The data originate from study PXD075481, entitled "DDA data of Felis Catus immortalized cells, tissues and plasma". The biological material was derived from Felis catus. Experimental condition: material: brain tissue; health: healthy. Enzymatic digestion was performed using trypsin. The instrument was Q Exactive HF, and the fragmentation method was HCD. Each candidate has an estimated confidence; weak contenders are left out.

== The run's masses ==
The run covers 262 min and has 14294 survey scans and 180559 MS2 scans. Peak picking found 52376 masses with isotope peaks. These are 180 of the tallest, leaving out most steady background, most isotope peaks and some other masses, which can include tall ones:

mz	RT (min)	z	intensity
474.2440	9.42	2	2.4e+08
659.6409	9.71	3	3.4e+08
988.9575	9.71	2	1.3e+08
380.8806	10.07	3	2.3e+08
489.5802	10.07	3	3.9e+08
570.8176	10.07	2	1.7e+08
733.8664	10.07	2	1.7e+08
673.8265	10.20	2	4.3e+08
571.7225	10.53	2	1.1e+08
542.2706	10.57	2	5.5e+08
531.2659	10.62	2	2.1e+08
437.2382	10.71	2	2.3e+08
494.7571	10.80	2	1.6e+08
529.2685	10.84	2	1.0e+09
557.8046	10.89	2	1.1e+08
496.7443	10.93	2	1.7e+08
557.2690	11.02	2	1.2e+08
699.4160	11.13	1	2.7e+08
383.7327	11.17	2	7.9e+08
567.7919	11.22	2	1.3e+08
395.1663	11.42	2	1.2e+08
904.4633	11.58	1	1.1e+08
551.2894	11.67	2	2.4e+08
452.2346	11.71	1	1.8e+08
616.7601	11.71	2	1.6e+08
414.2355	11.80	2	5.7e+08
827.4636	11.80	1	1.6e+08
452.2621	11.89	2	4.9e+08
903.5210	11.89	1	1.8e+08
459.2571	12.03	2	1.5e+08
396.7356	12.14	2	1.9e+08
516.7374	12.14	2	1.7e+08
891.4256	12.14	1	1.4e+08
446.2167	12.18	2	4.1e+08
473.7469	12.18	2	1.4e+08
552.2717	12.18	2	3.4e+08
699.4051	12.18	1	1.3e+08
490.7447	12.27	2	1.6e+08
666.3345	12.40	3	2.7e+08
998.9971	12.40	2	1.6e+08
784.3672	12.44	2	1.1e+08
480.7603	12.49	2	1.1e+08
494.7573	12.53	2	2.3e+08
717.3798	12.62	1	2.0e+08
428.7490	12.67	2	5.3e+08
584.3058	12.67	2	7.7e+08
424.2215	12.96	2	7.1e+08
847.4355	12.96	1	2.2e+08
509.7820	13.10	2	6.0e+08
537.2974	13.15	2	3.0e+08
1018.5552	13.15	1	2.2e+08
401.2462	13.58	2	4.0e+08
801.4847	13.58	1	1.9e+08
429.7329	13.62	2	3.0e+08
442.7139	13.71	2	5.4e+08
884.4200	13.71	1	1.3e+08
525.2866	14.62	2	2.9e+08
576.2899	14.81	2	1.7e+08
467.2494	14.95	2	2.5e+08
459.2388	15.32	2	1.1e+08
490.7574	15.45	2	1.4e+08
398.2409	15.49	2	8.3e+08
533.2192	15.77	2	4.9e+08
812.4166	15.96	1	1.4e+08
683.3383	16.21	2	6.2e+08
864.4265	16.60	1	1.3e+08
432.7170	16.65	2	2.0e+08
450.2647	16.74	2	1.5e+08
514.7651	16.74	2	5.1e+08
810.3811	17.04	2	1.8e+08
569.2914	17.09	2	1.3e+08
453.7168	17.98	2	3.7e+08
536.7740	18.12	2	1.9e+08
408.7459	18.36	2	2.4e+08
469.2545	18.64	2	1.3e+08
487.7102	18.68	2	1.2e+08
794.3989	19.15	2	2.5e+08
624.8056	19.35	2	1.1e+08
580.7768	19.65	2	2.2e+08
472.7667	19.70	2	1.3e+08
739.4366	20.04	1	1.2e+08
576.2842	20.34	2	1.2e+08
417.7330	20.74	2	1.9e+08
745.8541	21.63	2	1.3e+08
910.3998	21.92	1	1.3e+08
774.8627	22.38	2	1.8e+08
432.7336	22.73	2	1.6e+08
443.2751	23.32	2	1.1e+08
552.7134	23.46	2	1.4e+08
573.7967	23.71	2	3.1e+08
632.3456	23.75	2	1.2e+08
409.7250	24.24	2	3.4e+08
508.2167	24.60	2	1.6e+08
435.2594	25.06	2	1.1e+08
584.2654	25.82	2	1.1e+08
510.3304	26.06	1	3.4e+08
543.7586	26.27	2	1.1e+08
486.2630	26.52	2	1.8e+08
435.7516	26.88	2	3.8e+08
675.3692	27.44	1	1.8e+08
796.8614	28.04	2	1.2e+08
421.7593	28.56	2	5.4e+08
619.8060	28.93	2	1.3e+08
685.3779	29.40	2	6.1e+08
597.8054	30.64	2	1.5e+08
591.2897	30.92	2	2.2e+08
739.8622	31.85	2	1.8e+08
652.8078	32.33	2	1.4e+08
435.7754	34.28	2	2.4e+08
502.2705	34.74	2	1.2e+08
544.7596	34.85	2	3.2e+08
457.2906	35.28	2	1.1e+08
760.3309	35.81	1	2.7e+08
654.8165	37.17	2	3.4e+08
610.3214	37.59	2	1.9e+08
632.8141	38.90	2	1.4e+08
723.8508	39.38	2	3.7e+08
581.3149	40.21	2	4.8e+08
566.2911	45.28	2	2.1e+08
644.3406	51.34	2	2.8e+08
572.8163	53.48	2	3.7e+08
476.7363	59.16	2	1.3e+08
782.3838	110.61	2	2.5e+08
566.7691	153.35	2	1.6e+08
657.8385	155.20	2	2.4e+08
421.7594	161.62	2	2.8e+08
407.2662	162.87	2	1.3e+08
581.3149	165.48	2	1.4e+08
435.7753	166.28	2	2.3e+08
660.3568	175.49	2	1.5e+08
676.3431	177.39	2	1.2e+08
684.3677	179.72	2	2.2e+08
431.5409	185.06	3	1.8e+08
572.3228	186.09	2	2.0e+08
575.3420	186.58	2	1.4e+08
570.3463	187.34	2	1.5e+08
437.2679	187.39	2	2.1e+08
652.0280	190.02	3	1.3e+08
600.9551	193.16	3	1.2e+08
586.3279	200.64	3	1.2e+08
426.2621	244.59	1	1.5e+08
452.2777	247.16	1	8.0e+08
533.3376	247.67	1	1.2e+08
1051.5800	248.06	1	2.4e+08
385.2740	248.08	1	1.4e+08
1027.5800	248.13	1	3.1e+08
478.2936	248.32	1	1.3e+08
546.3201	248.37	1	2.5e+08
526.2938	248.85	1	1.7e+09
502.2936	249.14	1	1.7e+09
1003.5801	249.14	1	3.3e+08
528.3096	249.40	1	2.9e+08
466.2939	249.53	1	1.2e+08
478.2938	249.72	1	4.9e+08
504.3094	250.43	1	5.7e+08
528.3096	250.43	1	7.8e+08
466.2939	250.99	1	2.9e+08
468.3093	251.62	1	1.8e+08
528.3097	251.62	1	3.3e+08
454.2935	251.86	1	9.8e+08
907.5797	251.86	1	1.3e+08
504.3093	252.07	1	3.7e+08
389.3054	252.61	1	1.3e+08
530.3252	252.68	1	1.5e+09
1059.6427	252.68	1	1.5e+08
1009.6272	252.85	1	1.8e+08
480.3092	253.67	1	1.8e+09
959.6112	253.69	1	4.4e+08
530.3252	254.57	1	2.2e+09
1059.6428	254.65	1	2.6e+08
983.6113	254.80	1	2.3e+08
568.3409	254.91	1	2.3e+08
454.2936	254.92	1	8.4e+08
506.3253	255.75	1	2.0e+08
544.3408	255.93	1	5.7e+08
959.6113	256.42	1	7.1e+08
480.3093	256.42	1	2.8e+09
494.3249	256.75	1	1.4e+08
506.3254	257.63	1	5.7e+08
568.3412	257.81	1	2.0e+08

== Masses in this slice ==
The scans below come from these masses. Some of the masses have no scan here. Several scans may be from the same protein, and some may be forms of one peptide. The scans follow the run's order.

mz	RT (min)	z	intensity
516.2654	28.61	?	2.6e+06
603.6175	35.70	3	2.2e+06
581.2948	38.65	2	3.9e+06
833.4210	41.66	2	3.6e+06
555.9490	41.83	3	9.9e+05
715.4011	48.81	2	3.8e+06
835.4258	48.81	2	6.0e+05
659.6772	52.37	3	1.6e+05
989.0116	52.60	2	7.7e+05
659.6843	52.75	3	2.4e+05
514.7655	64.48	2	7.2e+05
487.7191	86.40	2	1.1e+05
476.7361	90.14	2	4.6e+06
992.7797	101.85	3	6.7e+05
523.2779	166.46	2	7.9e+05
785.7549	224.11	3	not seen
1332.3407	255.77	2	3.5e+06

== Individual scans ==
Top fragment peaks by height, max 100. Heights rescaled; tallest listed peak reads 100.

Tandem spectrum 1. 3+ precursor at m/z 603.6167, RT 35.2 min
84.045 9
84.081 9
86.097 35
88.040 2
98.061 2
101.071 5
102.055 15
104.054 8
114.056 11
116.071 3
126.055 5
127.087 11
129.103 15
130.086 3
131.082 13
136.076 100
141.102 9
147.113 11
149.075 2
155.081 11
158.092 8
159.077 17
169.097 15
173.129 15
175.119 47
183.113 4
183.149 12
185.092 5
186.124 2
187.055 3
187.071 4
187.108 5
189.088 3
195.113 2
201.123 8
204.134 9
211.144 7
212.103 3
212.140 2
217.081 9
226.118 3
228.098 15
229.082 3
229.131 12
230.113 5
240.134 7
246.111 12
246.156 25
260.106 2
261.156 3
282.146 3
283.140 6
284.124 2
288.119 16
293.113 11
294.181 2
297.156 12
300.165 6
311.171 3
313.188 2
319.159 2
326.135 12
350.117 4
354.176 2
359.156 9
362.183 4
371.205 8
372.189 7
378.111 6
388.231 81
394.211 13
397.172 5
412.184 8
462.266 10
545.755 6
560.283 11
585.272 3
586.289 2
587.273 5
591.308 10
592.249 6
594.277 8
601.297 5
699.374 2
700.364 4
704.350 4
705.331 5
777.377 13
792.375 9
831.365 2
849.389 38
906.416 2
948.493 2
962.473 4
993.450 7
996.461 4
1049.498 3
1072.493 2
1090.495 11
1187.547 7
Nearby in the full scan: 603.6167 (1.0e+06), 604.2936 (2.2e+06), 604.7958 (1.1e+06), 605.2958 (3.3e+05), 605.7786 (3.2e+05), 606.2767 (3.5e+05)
Fragment ions: 175.12 [y1 +R], 462.27 [y4 +STV], 591.31 [y5 +E], 777.38 [y7 +GE], 906.42 [y8 +E], 993.45 [y9 +S], 1090.50 [y10 +P], 545.76 [y10^2], 1187.55 [y11 +P], 594.28 [y11^2], 114.06 [b1 +(+42.01)-A], 229.08 [b2 +D], 326.14 [b3 +P], 397.17 [b4 +A], 158.09 [y1-NH3], 1072.49 [y10-H2O], 585.27 [y11-H2O^2], 84.05 [imm(E-H2O)], 88.04 [imm(D)], 102.06 [imm(E)]
Assignment: (+42.01)-ADPAAGPPPSEGEESTVR
Posterior probability: 0.99
Source protein: Protein kinase C (PRKCB, A0ABI7YS37)

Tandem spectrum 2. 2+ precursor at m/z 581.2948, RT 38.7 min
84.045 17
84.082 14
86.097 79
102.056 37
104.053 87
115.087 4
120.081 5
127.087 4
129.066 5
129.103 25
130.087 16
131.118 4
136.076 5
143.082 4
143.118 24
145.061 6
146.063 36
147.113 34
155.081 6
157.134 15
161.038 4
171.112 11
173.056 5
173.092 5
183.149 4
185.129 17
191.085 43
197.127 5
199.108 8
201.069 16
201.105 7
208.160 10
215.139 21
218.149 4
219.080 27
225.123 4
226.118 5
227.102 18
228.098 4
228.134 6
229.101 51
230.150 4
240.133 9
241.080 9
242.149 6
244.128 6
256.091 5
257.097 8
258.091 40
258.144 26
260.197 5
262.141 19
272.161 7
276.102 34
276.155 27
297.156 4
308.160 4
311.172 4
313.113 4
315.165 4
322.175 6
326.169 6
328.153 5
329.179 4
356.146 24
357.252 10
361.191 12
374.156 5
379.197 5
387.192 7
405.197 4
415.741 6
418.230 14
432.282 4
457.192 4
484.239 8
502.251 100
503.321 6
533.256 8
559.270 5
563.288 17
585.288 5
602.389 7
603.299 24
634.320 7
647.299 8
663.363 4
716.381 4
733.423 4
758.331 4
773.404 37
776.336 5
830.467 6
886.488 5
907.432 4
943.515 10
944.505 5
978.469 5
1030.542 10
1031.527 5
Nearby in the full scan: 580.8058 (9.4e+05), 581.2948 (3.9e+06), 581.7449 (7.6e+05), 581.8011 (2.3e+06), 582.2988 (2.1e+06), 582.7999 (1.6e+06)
Fragment ions: 147.11 [y1 +K], 276.16 [y2 +E], 405.20 [y3 +E], 502.25 [y4 +P], 603.30 [y5 +T], 716.38 [y6 +L], 773.40 [y7 +G], 886.49 [y8 +L], 943.52 [y9 +G], 1030.54 [y10 +S], 219.08 [b2 +MS], 276.10 [b3 +G], 129.10 [y1-H2O], 130.09 [y1-NH3], 258.14 [y2-H2O], 484.24 [y4-H2O], 585.29 [y5-H2O], 201.07 [b2-H2O], 258.09 [b3-H2O], 191.09 [a2], 143.12 [int(GL-CO)], 145.06 [int(SG)], 171.11 [int(GL)], 197.13 [int(LT-H2O)], 199.11 [int(TP)], 215.14 [int(LT)], 227.10 [int(PE)], 228.13 [int(GLG)], 272.16 [int(GLT)], 315.17 [int(SGLG)], 328.15 [int(TPE)], 356.15 [int(PEE)], 457.19 [int(TPEE)], 84.05 [imm(E-H2O)], 84.08 [imm(K-NH3)], 86.10 [imm(L/I)], 102.06 [imm(E)], 104.05 [imm(M)]
Assignment: MSGLGLTPEEK
Posterior probability: 0.99
Source protein: Apoptosis inducing factor mitochondria associated 1 (AIFM1, A0ABI7W2A8)
Probably mixed in: GDTGPMVAATLK [z=2] - 173.06 [b2], 260.20 [y2], 432.28 [y4], 503.32 [y5], 602.39 [y6], 733.42 [y7]

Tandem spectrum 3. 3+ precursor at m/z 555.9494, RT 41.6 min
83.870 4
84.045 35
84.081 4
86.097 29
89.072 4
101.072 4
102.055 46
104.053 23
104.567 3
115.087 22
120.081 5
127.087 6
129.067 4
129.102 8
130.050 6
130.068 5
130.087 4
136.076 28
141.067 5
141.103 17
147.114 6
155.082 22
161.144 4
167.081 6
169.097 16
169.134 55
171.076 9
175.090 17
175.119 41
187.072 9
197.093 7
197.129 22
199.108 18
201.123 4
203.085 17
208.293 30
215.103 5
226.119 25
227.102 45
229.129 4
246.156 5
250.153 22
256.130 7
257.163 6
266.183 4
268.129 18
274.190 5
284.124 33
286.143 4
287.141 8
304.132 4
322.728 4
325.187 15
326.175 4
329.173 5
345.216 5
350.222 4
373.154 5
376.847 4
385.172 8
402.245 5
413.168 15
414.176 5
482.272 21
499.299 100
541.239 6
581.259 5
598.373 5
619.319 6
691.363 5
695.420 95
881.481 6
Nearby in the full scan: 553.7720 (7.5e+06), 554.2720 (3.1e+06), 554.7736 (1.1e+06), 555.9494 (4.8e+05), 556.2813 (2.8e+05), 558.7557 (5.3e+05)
Fragment ions: 175.12 [y1 +R], 274.19 [y2 +V], 402.25 [y3 +Q], 499.30 [y4 +P], 250.15 [y4^2], 598.37 [y5 +V], 695.42 [y6 +P], 881.48 [y8 +GE], 203.09 [b2 +MA], 304.13 [b3 +T], 257.16 [y2-NH3], 482.27 [y4-NH3], 373.15 [b4-H2O], 541.24 [b6-H2O], 175.09 [a2], 256.13 [int(SPA)], 284.12 [int(PEG)], 325.19 [int(VPQ)], 413.17 [int(PEGE)], 581.26 [int(PAPEGE)], 84.05 [imm(E-H2O)], 101.07 [imm(Q)], 102.06 [imm(E)], 104.05 [imm(M)]
Assignment: MATSPAPEGEPVPQVR
Posterior probability: 0.99
Source protein: Apoptosis inducing factor mitochondria associated 1 (AIFM1, A0ABI7W2A8)

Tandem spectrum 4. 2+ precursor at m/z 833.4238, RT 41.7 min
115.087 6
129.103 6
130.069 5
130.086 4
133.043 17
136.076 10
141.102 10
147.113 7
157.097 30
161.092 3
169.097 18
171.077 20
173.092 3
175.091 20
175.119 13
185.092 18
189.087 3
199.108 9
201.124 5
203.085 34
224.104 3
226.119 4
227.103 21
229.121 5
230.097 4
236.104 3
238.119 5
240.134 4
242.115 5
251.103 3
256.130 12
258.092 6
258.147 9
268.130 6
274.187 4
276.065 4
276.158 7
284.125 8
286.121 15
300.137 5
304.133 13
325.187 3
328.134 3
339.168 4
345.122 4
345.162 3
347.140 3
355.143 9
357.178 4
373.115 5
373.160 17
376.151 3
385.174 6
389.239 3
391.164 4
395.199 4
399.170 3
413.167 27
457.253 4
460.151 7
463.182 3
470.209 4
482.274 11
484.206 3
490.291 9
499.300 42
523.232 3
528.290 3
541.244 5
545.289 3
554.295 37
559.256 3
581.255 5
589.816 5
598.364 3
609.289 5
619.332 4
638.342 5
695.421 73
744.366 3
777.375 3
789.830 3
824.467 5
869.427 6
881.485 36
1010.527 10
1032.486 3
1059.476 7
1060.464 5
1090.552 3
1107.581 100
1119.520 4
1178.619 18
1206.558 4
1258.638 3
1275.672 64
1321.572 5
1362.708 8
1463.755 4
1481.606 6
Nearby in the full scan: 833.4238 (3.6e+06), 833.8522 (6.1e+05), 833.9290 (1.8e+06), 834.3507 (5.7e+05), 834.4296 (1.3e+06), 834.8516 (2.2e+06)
The same neutral mass as scan 3, in a different charge state and at about the same time. The peaks in common include that scan's b2, b3, y1, y2, y4, y5, y6 and y8.
Fragment ions: 175.12 [y1 +R], 274.19 [y2 +V], 499.30 [y4 +PQ], 598.36 [y5 +V], 695.42 [y6 +P], 824.47 [y7 +E], 881.49 [y8 +G], 1010.53 [y9 +E], 1107.58 [y10 +P], 554.30 [y10^2], 1178.62 [y11 +A], 589.82 [y11^2], 1275.67 [y12 +P], 638.34 [y12^2], 1362.71 [y13 +S], 1463.76 [y14 +T], 203.09 [b2 +MA], 304.13 [b3 +T], 391.16 [b4 +S], 559.26 [b6 +PA], 482.27 [y4-NH3], 1090.55 [y10-NH3], 545.29 [y10-H2O^2], 1258.64 [y12-NH3], 286.12 [b3-H2O], 470.21 [b5-H2O], 541.24 [b6-H2O], 175.09 [a2], 141.10 [int(PA-CO)], 161.09 [int(TS-CO)], 169.10 [int(PA)], 171.08 [int(TS-H2O)], 173.09 [int(AT)], 189.09 [int(TS)], 199.11 [int(PE-CO)], 226.12 [int(PQ)], 227.10 [int(PE)], 238.12 [int(SPA-H2O)], 256.13 [int(SPA)], 284.13 [int(PEG)], 325.19 [int(VPQ)], 357.18 [int(ATSP)], 413.17 [int(PEGE)], 581.26 [int(PAPEGE)], 609.29 [int(PEGEPV)]
Assignment: MATSPAPEGEPVPQVR
Posterior probability: 0.99
Source protein: Apoptosis inducing factor mitochondria associated 1 (AIFM1, A0ABI7W2A8)
Probably mixed in: SPC(+57.02)DSSYSYETIEK [z=2] - 147.11 [y1], 185.09 [b2], 276.16 [y2], 345.12 [b3], 389.24 [y3], 460.15 [b4], 490.29 [y4], 619.33 [y5], 869.43 [y7], 1032.49 [y8], 1119.52 [y9], 1206.56 [y10], 1481.61 [y12]

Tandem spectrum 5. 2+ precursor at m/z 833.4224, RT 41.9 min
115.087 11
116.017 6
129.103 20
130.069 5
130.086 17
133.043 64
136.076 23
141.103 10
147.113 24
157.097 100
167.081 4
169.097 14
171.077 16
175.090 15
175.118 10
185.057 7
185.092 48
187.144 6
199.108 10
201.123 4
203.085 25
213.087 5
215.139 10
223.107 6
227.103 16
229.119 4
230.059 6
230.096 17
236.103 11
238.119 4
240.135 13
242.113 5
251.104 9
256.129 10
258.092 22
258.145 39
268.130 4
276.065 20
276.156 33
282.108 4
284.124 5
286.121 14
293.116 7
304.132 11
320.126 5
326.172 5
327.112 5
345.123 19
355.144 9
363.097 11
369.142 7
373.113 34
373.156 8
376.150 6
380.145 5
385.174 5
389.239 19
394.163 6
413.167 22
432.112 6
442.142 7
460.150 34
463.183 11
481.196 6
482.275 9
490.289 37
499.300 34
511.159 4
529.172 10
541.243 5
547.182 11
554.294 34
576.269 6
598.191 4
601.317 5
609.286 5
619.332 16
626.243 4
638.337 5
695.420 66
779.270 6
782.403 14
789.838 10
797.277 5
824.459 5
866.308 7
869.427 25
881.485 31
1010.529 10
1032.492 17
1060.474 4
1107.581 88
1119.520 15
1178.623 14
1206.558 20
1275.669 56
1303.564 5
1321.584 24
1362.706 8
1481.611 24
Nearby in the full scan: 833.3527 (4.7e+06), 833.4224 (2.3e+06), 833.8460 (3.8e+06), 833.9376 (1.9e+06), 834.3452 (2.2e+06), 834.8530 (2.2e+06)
The same precursor as scan 4 and at about the same time. Recurring here: that scan's y8, y9, y10, y10^2, y11, y12, y12^2 and y13.
Fragment ions: 175.12 [y1 +R], 499.30 [y4 +PQV], 695.42 [y6 +PV], 824.46 [y7 +E], 881.49 [y8 +G], 1010.53 [y9 +E], 1107.58 [y10 +P], 554.29 [y10^2], 1178.62 [y11 +A], 1275.67 [y12 +P], 638.34 [y12^2], 1362.71 [y13 +S], 203.09 [b2 +MA], 304.13 [b3 +T], 482.28 [y4-NH3], 286.12 [b3-H2O], 373.16 [b4-H2O], 541.24 [b6-H2O], 175.09 [a2], 238.12 [int(SPA-H2O)], 256.13 [int(SPA)], 284.12 [int(PEG)], 326.17 [int(EPV)], 413.17 [int(PEGE)], 609.29 [int(PEGEPV)]
Assignment: MATSPAPEGEPVPQVR
Posterior probability: 0.99
Source protein: Apoptosis inducing factor mitochondria associated 1 (AIFM1, A0ABI7W2A8)
Probably mixed in: SPC(+57.02)DSSYSYETIEK [z=2] - 147.11 [y1], 185.09 [b2], 276.16 [y2], 345.12 [b3], 389.24 [y3], 460.15 [b4], 490.29 [y4], 547.18 [b5], 619.33 [y5], 797.28 [b7], 869.43 [y7], 1032.49 [y8], 1119.52 [y9], 1206.56 [y10], 1321.58 [y11], 1481.61 [y12]

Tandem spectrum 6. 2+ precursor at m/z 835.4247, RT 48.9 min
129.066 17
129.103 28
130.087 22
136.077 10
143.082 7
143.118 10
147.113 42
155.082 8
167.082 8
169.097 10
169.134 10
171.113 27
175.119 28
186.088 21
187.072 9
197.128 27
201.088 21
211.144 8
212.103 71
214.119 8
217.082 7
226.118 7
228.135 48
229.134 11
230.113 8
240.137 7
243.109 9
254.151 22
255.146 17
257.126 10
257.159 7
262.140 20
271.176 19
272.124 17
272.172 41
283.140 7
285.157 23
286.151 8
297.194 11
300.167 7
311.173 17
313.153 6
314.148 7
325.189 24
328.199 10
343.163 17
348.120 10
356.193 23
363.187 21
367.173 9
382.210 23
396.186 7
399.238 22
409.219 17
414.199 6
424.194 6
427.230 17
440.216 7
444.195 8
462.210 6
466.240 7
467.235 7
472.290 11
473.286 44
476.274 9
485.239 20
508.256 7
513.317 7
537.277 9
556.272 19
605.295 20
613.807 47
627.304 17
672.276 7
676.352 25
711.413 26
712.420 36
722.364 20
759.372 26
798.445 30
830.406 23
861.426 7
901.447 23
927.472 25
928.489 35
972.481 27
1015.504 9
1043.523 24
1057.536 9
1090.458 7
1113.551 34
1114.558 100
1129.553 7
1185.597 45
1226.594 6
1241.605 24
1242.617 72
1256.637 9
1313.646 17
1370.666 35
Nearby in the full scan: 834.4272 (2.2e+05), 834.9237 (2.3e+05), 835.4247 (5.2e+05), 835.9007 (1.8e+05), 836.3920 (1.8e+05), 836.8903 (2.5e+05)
Fragment ions: 175.12 [y1 +R], 473.29 [y4 +GLQ], 759.37 [y8], 830.41 [y9 +A], 901.45 [y10 +A], 972.48 [y11 +A], 1043.52 [y12 +A], 1114.56 [y13 +A], 1185.60 [y14 +A], 1256.64 [y15 +A], 201.09 [b2 +AE], 272.12 [b3 +A], 343.16 [b4 +A], 414.20 [b5 +A], 485.24 [b6 +A], 556.27 [b7 +A], 627.30 [b8 +A], 286.15 [y2-NH3], 399.24 [y3-NH3], 396.19 [b5-H2O], 186.09 [int(AGG)], 214.12 [int(AAA)], 243.11 [int(AGGG)], 257.13 [int(AAGG)], 285.16 [int(AAAA)]
Assignment: AEAAAAAAAAAAGGGDGLQR
Posterior probability: 0.99
Source protein: Adenylate cyclase type 2 (ADCY2, A0ABI7YHY4)

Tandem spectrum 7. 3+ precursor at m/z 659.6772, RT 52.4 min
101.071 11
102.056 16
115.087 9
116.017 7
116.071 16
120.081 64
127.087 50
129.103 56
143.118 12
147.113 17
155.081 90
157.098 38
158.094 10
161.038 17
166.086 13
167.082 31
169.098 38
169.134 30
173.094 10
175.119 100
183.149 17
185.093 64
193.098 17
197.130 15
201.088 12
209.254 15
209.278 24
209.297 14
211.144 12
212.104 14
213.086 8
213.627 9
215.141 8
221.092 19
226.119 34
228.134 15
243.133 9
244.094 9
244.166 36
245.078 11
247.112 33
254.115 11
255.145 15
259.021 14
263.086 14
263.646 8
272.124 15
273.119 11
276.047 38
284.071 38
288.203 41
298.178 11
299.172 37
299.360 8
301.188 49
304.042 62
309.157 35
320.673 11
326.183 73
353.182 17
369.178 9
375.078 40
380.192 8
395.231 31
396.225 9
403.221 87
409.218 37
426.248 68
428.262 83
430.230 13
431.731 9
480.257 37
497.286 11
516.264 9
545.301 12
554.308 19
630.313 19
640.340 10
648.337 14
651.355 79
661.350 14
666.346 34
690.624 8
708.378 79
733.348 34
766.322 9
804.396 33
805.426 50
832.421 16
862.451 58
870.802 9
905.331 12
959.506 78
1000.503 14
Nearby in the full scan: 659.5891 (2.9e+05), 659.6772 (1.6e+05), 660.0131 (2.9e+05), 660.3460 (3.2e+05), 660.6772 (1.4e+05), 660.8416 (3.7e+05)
Fragment ions: 175.12 [y1 +R], 426.25 [y4 +PGP], 213.63 [y4^2], 497.29 [y5 +A], 554.31 [y6 +G], 651.36 [y7 +P], 326.18 [y7^2], 708.38 [y8 +G], 805.43 [y9 +P], 403.22 [y9^2], 862.45 [y10 +G], 431.73 [y10^2], 959.51 [y11 +P], 480.26 [y11^2], 185.09 [b2 +SP], 272.12 [b3 +S], 369.18 [b4 +P], 666.35 [b7 +SPL], 158.09 [y1-NH3], 255.15 [y2-NH3], 409.22 [y4-NH3], 167.08 [b2-H2O], 254.12 [b3-H2O], 648.34 [b7-H2O], 832.42 [b9-H2O], 1000.50 [b11-H2O], 157.10 [a2], 127.09 [int(PG-CO)], 155.08 [int(PG)], 169.10 [int(PA)], 183.15 [int(PL-CO)], 211.14 [int(PL)], 212.10 [int(GPG)], 226.12 [int(APG)], 298.18 [int(SPL)], 309.16 [int(PGPG)], 353.18 [int(PSPA)], 380.19 [int(PGPGA)], 395.23 [int(PSPL)]
Assignment: SPSPSPLPSPAPGPGPGAPGPR
Posterior probability: 0.99
Source protein: SAM domain-containing protein (A0ABI7Y8K2)

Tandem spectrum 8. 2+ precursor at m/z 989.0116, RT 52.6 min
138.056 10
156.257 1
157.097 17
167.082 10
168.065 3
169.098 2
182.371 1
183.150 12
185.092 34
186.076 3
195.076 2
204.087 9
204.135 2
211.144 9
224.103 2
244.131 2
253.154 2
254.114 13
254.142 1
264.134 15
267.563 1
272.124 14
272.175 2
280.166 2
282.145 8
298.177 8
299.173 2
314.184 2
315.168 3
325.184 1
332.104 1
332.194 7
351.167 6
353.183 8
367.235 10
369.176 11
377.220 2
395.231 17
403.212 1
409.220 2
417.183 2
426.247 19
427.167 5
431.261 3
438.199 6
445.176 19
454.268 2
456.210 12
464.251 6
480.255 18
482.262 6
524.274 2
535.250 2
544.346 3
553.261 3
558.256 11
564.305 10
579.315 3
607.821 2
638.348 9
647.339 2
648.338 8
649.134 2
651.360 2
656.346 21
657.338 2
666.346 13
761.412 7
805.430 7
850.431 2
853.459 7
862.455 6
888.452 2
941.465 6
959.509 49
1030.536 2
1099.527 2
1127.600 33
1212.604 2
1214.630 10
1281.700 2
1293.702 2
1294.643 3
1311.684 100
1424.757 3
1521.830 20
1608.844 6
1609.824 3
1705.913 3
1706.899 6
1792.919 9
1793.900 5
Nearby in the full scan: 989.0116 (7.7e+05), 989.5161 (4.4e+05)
Same neutral mass as scan 7, in a different charge state and at about the same time. Recurring here: scan 7's b4, b7, y4, y7, y9, y10, y11 and y11^2.
Fragment ions: 272.18 [y2 +PR], 426.25 [y4 +PG], 651.36 [y7 +PGA], 805.43 [y9 +PG], 862.46 [y10 +G], 959.51 [y11 +P], 480.26 [y11^2], 1030.54 [y12 +A], 1127.60 [y13 +P], 564.31 [y13^2], 1214.63 [y14 +S], 607.82 [y14^2], 1311.68 [y15 +P], 656.35 [y15^2], 1424.76 [y16 +L], 1521.83 [y17 +P], 761.41 [y17^2], 1608.84 [y18 +S], 1705.91 [y19 +P], 853.46 [y19^2], 1792.92 [y20 +S], 185.09 [b2 +SP], 272.12 [b3 +S], 369.18 [b4 +P], 456.21 [b5 +S], 553.26 [b6 +P], 666.35 [b7 +L], 850.43 [b9 +PS], 409.22 [y4-NH3], 1294.64 [y15-NH3], 647.34 [y15-H2O^2], 888.45 [y20-NH3^2], 167.08 [b2-H2O], 254.11 [b3-H2O], 351.17 [b4-H2O], 438.20 [b5-H2O], 535.25 [b6-H2O], 648.34 [b7-H2O], 157.10 [a2], 244.13 [a3], 638.35 [a7], 169.10 [int(PA)], 183.15 [int(PL-CO)], 211.14 [int(PL)], 264.13 [int(PSP-H2O)], 280.17 [int(SPL-H2O)], 282.15 [int(PSP)], 298.18 [int(SPL)], 353.18 [int(PSPA)], 395.23 [int(PSPL)], 579.32 [int(PSPSPL)]
Assignment: SPSPSPLPSPAPGPGPGAPGPR
Posterior probability: 0.99
Source protein: SAM domain-containing protein (A0ABI7Y8K2)

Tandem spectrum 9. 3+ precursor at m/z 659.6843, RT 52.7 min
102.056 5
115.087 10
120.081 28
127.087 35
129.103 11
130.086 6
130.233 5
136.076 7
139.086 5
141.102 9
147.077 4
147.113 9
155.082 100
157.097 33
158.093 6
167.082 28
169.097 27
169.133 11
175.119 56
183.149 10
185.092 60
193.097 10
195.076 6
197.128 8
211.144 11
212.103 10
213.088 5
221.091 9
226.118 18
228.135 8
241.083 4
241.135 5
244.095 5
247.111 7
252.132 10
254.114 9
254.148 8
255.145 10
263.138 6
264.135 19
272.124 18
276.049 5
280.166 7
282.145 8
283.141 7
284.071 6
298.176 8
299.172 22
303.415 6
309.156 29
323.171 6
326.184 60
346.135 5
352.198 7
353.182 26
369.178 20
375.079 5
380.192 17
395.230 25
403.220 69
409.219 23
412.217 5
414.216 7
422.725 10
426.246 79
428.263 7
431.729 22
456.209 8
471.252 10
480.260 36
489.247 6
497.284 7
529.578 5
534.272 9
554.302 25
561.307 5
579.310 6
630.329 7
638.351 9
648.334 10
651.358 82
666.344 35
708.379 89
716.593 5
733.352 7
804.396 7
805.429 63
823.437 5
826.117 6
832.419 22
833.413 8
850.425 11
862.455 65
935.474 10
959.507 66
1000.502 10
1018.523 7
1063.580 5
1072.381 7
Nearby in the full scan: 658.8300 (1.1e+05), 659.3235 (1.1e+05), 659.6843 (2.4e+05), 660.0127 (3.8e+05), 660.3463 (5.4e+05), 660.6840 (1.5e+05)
The same precursor as scan 7 and at about the same time. The peaks in common include that scan's y7^2, y8, y9, y9^2, y10, y10^2, y11 and y11^2.
Fragment ions: 175.12 [y1 +R], 426.25 [y4 +PGP], 497.28 [y5 +A], 554.30 [y6 +G], 651.36 [y7 +P], 326.18 [y7^2], 708.38 [y8 +G], 805.43 [y9 +P], 403.22 [y9^2], 862.46 [y10 +G], 431.73 [y10^2], 959.51 [y11 +P], 480.26 [y11^2], 185.09 [b2 +SP], 272.12 [b3 +S], 369.18 [b4 +P], 456.21 [b5 +S], 666.34 [b7 +PL], 850.43 [b9 +PS], 1018.52 [b11 +PA], 158.09 [y1-NH3], 255.15 [y2-NH3], 409.22 [y4-NH3], 167.08 [b2-H2O], 254.11 [b3-H2O], 648.33 [b7-H2O], 832.42 [b9-H2O], 1000.50 [b11-H2O], 157.10 [a2], 638.35 [a7], 127.09 [int(PG-CO)], 141.10 [int(PA-CO)], 155.08 [int(PG)], 169.10 [int(PA)], 183.15 [int(PL-CO)], 211.14 [int(PL)], 212.10 [int(GPG)], 226.12 [int(APG)], 252.13 [int(PGP)], 264.14 [int(PSP-H2O)], 280.17 [int(SPL-H2O)], 282.15 [int(PSP)], 283.14 [int(GPGA)], 298.18 [int(SPL)], 309.16 [int(PGPG)], 323.17 [int(PAPG)], 353.18 [int(PSPA)], 380.19 [int(PGPGA)], 395.23 [int(PSPL)]
Assignment: SPSPSPLPSPAPGPGPGAPGPR
Posterior probability: 0.99
Source protein: SAM domain-containing protein (A0ABI7Y8K2)

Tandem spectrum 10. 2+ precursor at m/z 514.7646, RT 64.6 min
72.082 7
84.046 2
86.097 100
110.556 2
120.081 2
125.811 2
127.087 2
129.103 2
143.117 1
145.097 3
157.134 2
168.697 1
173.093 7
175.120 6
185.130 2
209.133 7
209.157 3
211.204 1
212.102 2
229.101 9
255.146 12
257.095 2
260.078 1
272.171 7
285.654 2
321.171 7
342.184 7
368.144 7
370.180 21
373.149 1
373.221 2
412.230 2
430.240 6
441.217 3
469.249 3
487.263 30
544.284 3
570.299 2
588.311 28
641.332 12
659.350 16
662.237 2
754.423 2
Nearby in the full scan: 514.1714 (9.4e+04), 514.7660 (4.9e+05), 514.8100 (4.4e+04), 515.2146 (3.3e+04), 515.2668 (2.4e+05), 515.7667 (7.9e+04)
Fragment ions: 175.12 [y1 +R], 272.17 [y2 +P], 373.22 [y3 +T], 430.24 [y4 +G], 487.26 [y5 +G], 588.31 [y6 +T], 659.35 [y7 +A], 257.10 [b2 +C(+39.99)L], 370.18 [b3 +L], 441.22 [b4 +A], 255.15 [y2-NH3], 412.23 [y4-H2O], 469.25 [y5-H2O], 570.30 [y6-H2O], 285.65 [y6-H2O^2], 641.33 [y7-H2O], 321.17 [y7-H2O^2], 754.42 [y8-H2O], 229.10 [a2], 342.18 [a3], 145.10 [int(AT-CO)], 157.13 [int(LA-CO)], 173.09 [int(AT)], 185.13 [int(LA)], 86.10 [imm(L/I)]
Assignment: C(+39.99)LLATGGTPR
Posterior probability: 0.75
Source protein: Apoptosis inducing factor mitochondria associated 1 (AIFM1, A0ABI7W2A8), if the peptide is right

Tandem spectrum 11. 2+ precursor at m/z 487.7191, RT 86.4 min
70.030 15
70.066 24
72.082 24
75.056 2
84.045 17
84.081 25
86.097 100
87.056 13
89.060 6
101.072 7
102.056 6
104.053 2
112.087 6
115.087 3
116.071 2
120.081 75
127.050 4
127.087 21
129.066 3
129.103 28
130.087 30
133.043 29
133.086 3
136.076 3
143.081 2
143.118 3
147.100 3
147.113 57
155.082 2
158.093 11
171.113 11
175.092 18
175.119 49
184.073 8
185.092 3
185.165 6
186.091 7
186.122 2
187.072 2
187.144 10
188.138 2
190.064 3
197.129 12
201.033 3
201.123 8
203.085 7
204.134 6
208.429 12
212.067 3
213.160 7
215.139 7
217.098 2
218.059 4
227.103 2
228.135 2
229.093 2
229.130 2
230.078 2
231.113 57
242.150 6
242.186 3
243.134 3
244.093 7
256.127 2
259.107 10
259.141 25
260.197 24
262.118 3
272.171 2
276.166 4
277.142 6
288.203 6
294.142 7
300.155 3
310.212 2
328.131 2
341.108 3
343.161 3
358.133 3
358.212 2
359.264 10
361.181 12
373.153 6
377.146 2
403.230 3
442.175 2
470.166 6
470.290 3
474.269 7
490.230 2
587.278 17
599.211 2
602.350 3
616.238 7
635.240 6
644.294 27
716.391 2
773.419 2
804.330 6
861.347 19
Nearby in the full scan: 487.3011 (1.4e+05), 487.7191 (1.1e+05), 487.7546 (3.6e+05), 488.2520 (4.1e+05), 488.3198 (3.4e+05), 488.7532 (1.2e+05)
Fragment ions: 175.12 [y1 +R], 361.18 [y3 +GE], 490.23 [y4 +E], 587.28 [y5 +P], 294.14 [y5^2], 644.29 [y6 +G], 804.33 [y7 +C(+57.02)], 861.35 [y8 +G], 171.11 [b2 +LG], 158.09 [y1-NH3], 143.12 [a2], 70.07 [imm(P)], 84.05 [imm(E-H2O)], 86.10 [imm(L/I)], 102.06 [imm(E)], 112.09 [imm(R-NH3)], 133.04 [imm(C(cam))]
Assignment: LGC(+57.02)GPEGER
Posterior probability: 0.99
Source protein: Protein kinase C (PRKCB, A0ABI7YS37)

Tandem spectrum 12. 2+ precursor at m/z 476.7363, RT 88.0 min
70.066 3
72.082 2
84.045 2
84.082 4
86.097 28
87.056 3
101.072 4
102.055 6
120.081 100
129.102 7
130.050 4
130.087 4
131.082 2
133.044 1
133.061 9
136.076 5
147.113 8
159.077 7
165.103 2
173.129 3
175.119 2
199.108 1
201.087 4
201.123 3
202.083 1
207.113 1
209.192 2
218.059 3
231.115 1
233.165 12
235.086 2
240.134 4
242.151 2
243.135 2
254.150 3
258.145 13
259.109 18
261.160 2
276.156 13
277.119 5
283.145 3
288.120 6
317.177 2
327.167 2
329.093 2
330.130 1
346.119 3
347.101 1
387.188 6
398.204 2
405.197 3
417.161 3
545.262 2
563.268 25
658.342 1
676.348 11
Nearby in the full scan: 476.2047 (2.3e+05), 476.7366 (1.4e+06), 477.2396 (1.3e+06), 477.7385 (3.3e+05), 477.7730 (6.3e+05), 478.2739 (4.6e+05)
Fragment ions: 175.12 [y1 +R], 563.27 [y4 +DSW], 676.35 [y5 +L], 277.12 [b2 +EF], 658.34 [y5-H2O], 259.11 [b2-H2O], 102.06 [a1], 233.17 [int(FL-CO)], 261.16 [int(FL)], 84.05 [imm(E-H2O)], 86.10 [imm(L/I)], 120.08 [imm(F)]
Assignment: EFLDSWR
Posterior probability: 0.45
Source protein: DNA ligase (LIG4, A0ABI7WLC5), if the peptide is right

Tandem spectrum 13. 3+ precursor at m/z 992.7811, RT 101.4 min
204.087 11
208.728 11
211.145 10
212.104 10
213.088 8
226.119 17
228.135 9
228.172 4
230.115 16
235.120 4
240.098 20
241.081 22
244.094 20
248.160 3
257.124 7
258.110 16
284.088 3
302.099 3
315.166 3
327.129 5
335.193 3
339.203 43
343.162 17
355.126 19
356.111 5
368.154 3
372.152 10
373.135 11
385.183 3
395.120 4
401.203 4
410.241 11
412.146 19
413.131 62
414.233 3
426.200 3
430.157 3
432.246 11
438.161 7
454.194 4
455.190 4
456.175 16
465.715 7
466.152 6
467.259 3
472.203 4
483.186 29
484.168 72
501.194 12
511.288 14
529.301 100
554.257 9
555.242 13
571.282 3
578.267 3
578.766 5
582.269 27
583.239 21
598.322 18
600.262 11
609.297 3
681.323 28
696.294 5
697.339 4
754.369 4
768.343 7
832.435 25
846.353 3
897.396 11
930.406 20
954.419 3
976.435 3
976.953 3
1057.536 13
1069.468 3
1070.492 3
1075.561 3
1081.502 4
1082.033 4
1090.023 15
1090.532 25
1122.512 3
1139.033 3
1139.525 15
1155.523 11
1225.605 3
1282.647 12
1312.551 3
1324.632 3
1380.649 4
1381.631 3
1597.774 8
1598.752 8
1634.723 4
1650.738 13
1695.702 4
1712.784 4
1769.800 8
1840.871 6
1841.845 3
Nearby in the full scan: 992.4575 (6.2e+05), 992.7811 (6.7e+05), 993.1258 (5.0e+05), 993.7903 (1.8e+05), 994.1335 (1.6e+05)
Fragment ions: no assignments
Assignment: not identified

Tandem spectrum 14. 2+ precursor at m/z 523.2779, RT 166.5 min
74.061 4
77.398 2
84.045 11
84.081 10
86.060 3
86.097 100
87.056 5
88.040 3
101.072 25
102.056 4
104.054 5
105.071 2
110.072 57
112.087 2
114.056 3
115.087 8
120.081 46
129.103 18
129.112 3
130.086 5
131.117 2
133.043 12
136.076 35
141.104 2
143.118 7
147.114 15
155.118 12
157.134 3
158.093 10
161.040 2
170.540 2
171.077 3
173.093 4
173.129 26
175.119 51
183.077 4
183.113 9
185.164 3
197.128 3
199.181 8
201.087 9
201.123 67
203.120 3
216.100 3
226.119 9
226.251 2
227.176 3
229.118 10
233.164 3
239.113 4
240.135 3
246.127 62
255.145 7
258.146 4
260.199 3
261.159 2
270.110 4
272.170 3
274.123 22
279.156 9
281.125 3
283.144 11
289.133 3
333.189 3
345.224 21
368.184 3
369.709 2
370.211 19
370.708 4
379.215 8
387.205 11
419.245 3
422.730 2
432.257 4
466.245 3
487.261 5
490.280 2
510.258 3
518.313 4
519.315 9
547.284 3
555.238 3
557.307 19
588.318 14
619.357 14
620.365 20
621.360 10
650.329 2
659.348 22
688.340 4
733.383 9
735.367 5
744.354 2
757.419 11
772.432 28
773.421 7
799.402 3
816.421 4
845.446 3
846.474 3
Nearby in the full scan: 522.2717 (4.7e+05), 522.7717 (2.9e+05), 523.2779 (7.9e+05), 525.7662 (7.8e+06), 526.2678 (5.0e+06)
Fragment ions: 175.12 [y1 +R], 272.17 [y2 +P], 487.26 [y5 +GGT], 588.32 [y6 +T], 659.35 [y7 +A], 772.43 [y8 +L], 274.12 [b2 +C(+57.02)L], 387.21 [b3 +L], 158.09 [y1-NH3], 255.15 [y2-NH3], 133.04 [a1], 246.13 [a2], 216.10 [int(TGG)], 74.06 [imm(T)], 86.10 [imm(L/I)], 112.09 [imm(R-NH3)], 129.11 [imm(R)]
Assignment: C(+57.02)LLATGGTPR
Posterior probability: 0.99
Source protein: Apoptosis inducing factor mitochondria associated 1 (AIFM1, A0ABI7W2A8)

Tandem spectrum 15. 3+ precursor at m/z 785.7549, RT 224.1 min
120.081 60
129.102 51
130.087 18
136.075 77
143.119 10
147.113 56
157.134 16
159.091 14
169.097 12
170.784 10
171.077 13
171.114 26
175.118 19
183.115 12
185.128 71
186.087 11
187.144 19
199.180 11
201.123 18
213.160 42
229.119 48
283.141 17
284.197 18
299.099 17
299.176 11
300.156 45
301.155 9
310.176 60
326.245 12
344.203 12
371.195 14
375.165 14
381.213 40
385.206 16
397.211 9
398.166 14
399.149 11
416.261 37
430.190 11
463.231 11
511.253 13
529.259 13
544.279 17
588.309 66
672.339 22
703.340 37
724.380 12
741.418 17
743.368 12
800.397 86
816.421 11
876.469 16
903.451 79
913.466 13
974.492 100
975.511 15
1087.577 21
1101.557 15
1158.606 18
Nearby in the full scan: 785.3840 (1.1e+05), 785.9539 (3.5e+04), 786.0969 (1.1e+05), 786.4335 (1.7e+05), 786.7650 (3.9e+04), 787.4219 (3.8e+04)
Fragment ions: 147.11 [y1 +K], 310.18 [y2 +Y], 381.21 [y3 +A], 544.28 [y4 +Y], 672.34 [y6 +GA], 743.37 [y7 +A], 800.40 [y8 +G], 913.47 [y9 +I], 1101.56 [y11 +ST], 229.12 [b2 +ID], 430.19 [b4 +NS], 529.26 [b5 +V], 741.42 [b7 +LV], 129.10 [y1-H2O], 130.09 [y1-NH3], 511.25 [b5-H2O], 724.38 [b7-NH3], 201.12 [a2], 186.09 [int(GAG)], 326.25 [int(LVL)], 344.20 [int(VLM)], 136.08 [imm(Y)]
Assignment: IDNSVLVLMVGLSTIGAGAYAYK
Posterior probability: 0.99
Source protein: Apoptosis inducing factor mitochondria associated 1 (AIFM1, A0ABI7W2A8)

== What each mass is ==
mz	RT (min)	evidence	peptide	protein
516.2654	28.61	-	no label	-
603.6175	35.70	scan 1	(+42.01)-ADPAAGPPPSEGEESTVR	PRKCB
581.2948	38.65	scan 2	MSGLGLTPEEK	AIFM1
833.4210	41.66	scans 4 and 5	MATSPAPEGEPVPQVR	AIFM1
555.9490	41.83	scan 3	MATSPAPEGEPVPQVR	AIFM1
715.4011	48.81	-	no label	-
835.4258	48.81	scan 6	AEAAAAAAAAAAGGGDGLQR	ADCY2
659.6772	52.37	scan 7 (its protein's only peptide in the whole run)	SPSPSPLPSPAPGPGPGAPGPR	SAM domain-containing protein (A0ABI7Y8K2) (rests on one peptide)
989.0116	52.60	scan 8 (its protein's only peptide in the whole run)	SPSPSPLPSPAPGPGPGAPGPR	SAM domain-containing protein (A0ABI7Y8K2) (rests on one peptide)
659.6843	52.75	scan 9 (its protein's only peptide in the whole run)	SPSPSPLPSPAPGPGPGAPGPR	SAM domain-containing protein (A0ABI7Y8K2) (rests on one peptide)
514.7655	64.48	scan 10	C(+39.99)LLATGGTPR (uncertain)	AIFM1, if the peptide is right
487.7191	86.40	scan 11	LGC(+57.02)GPEGER	PRKCB
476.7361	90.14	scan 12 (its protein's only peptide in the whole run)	EFLDSWR (only a guess)	LIG4, if the peptide is right (rests on one peptide)
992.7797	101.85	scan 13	no label	-
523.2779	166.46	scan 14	C(+57.02)LLATGGTPR	AIFM1
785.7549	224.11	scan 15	IDNSVLVLMVGLSTIGAGAYAYK	AIFM1
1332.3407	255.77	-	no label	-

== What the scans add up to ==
- Scans 1 and 11: 2 peptides of Protein kinase C (PRKCB, A0ABI7YS37). These scans cover residues 2-19 and 584-592 of its 673 residues.
- Scans 2, 3, 4, 5, 14 and 15: 4 peptides of Apoptosis inducing factor mitochondria associated 1 (AIFM1, A0ABI7W2A8). These scans cover residues 81-103, 116-126, 129-144 and 273-282 of its 630 residues. Scan 10 may belong here too.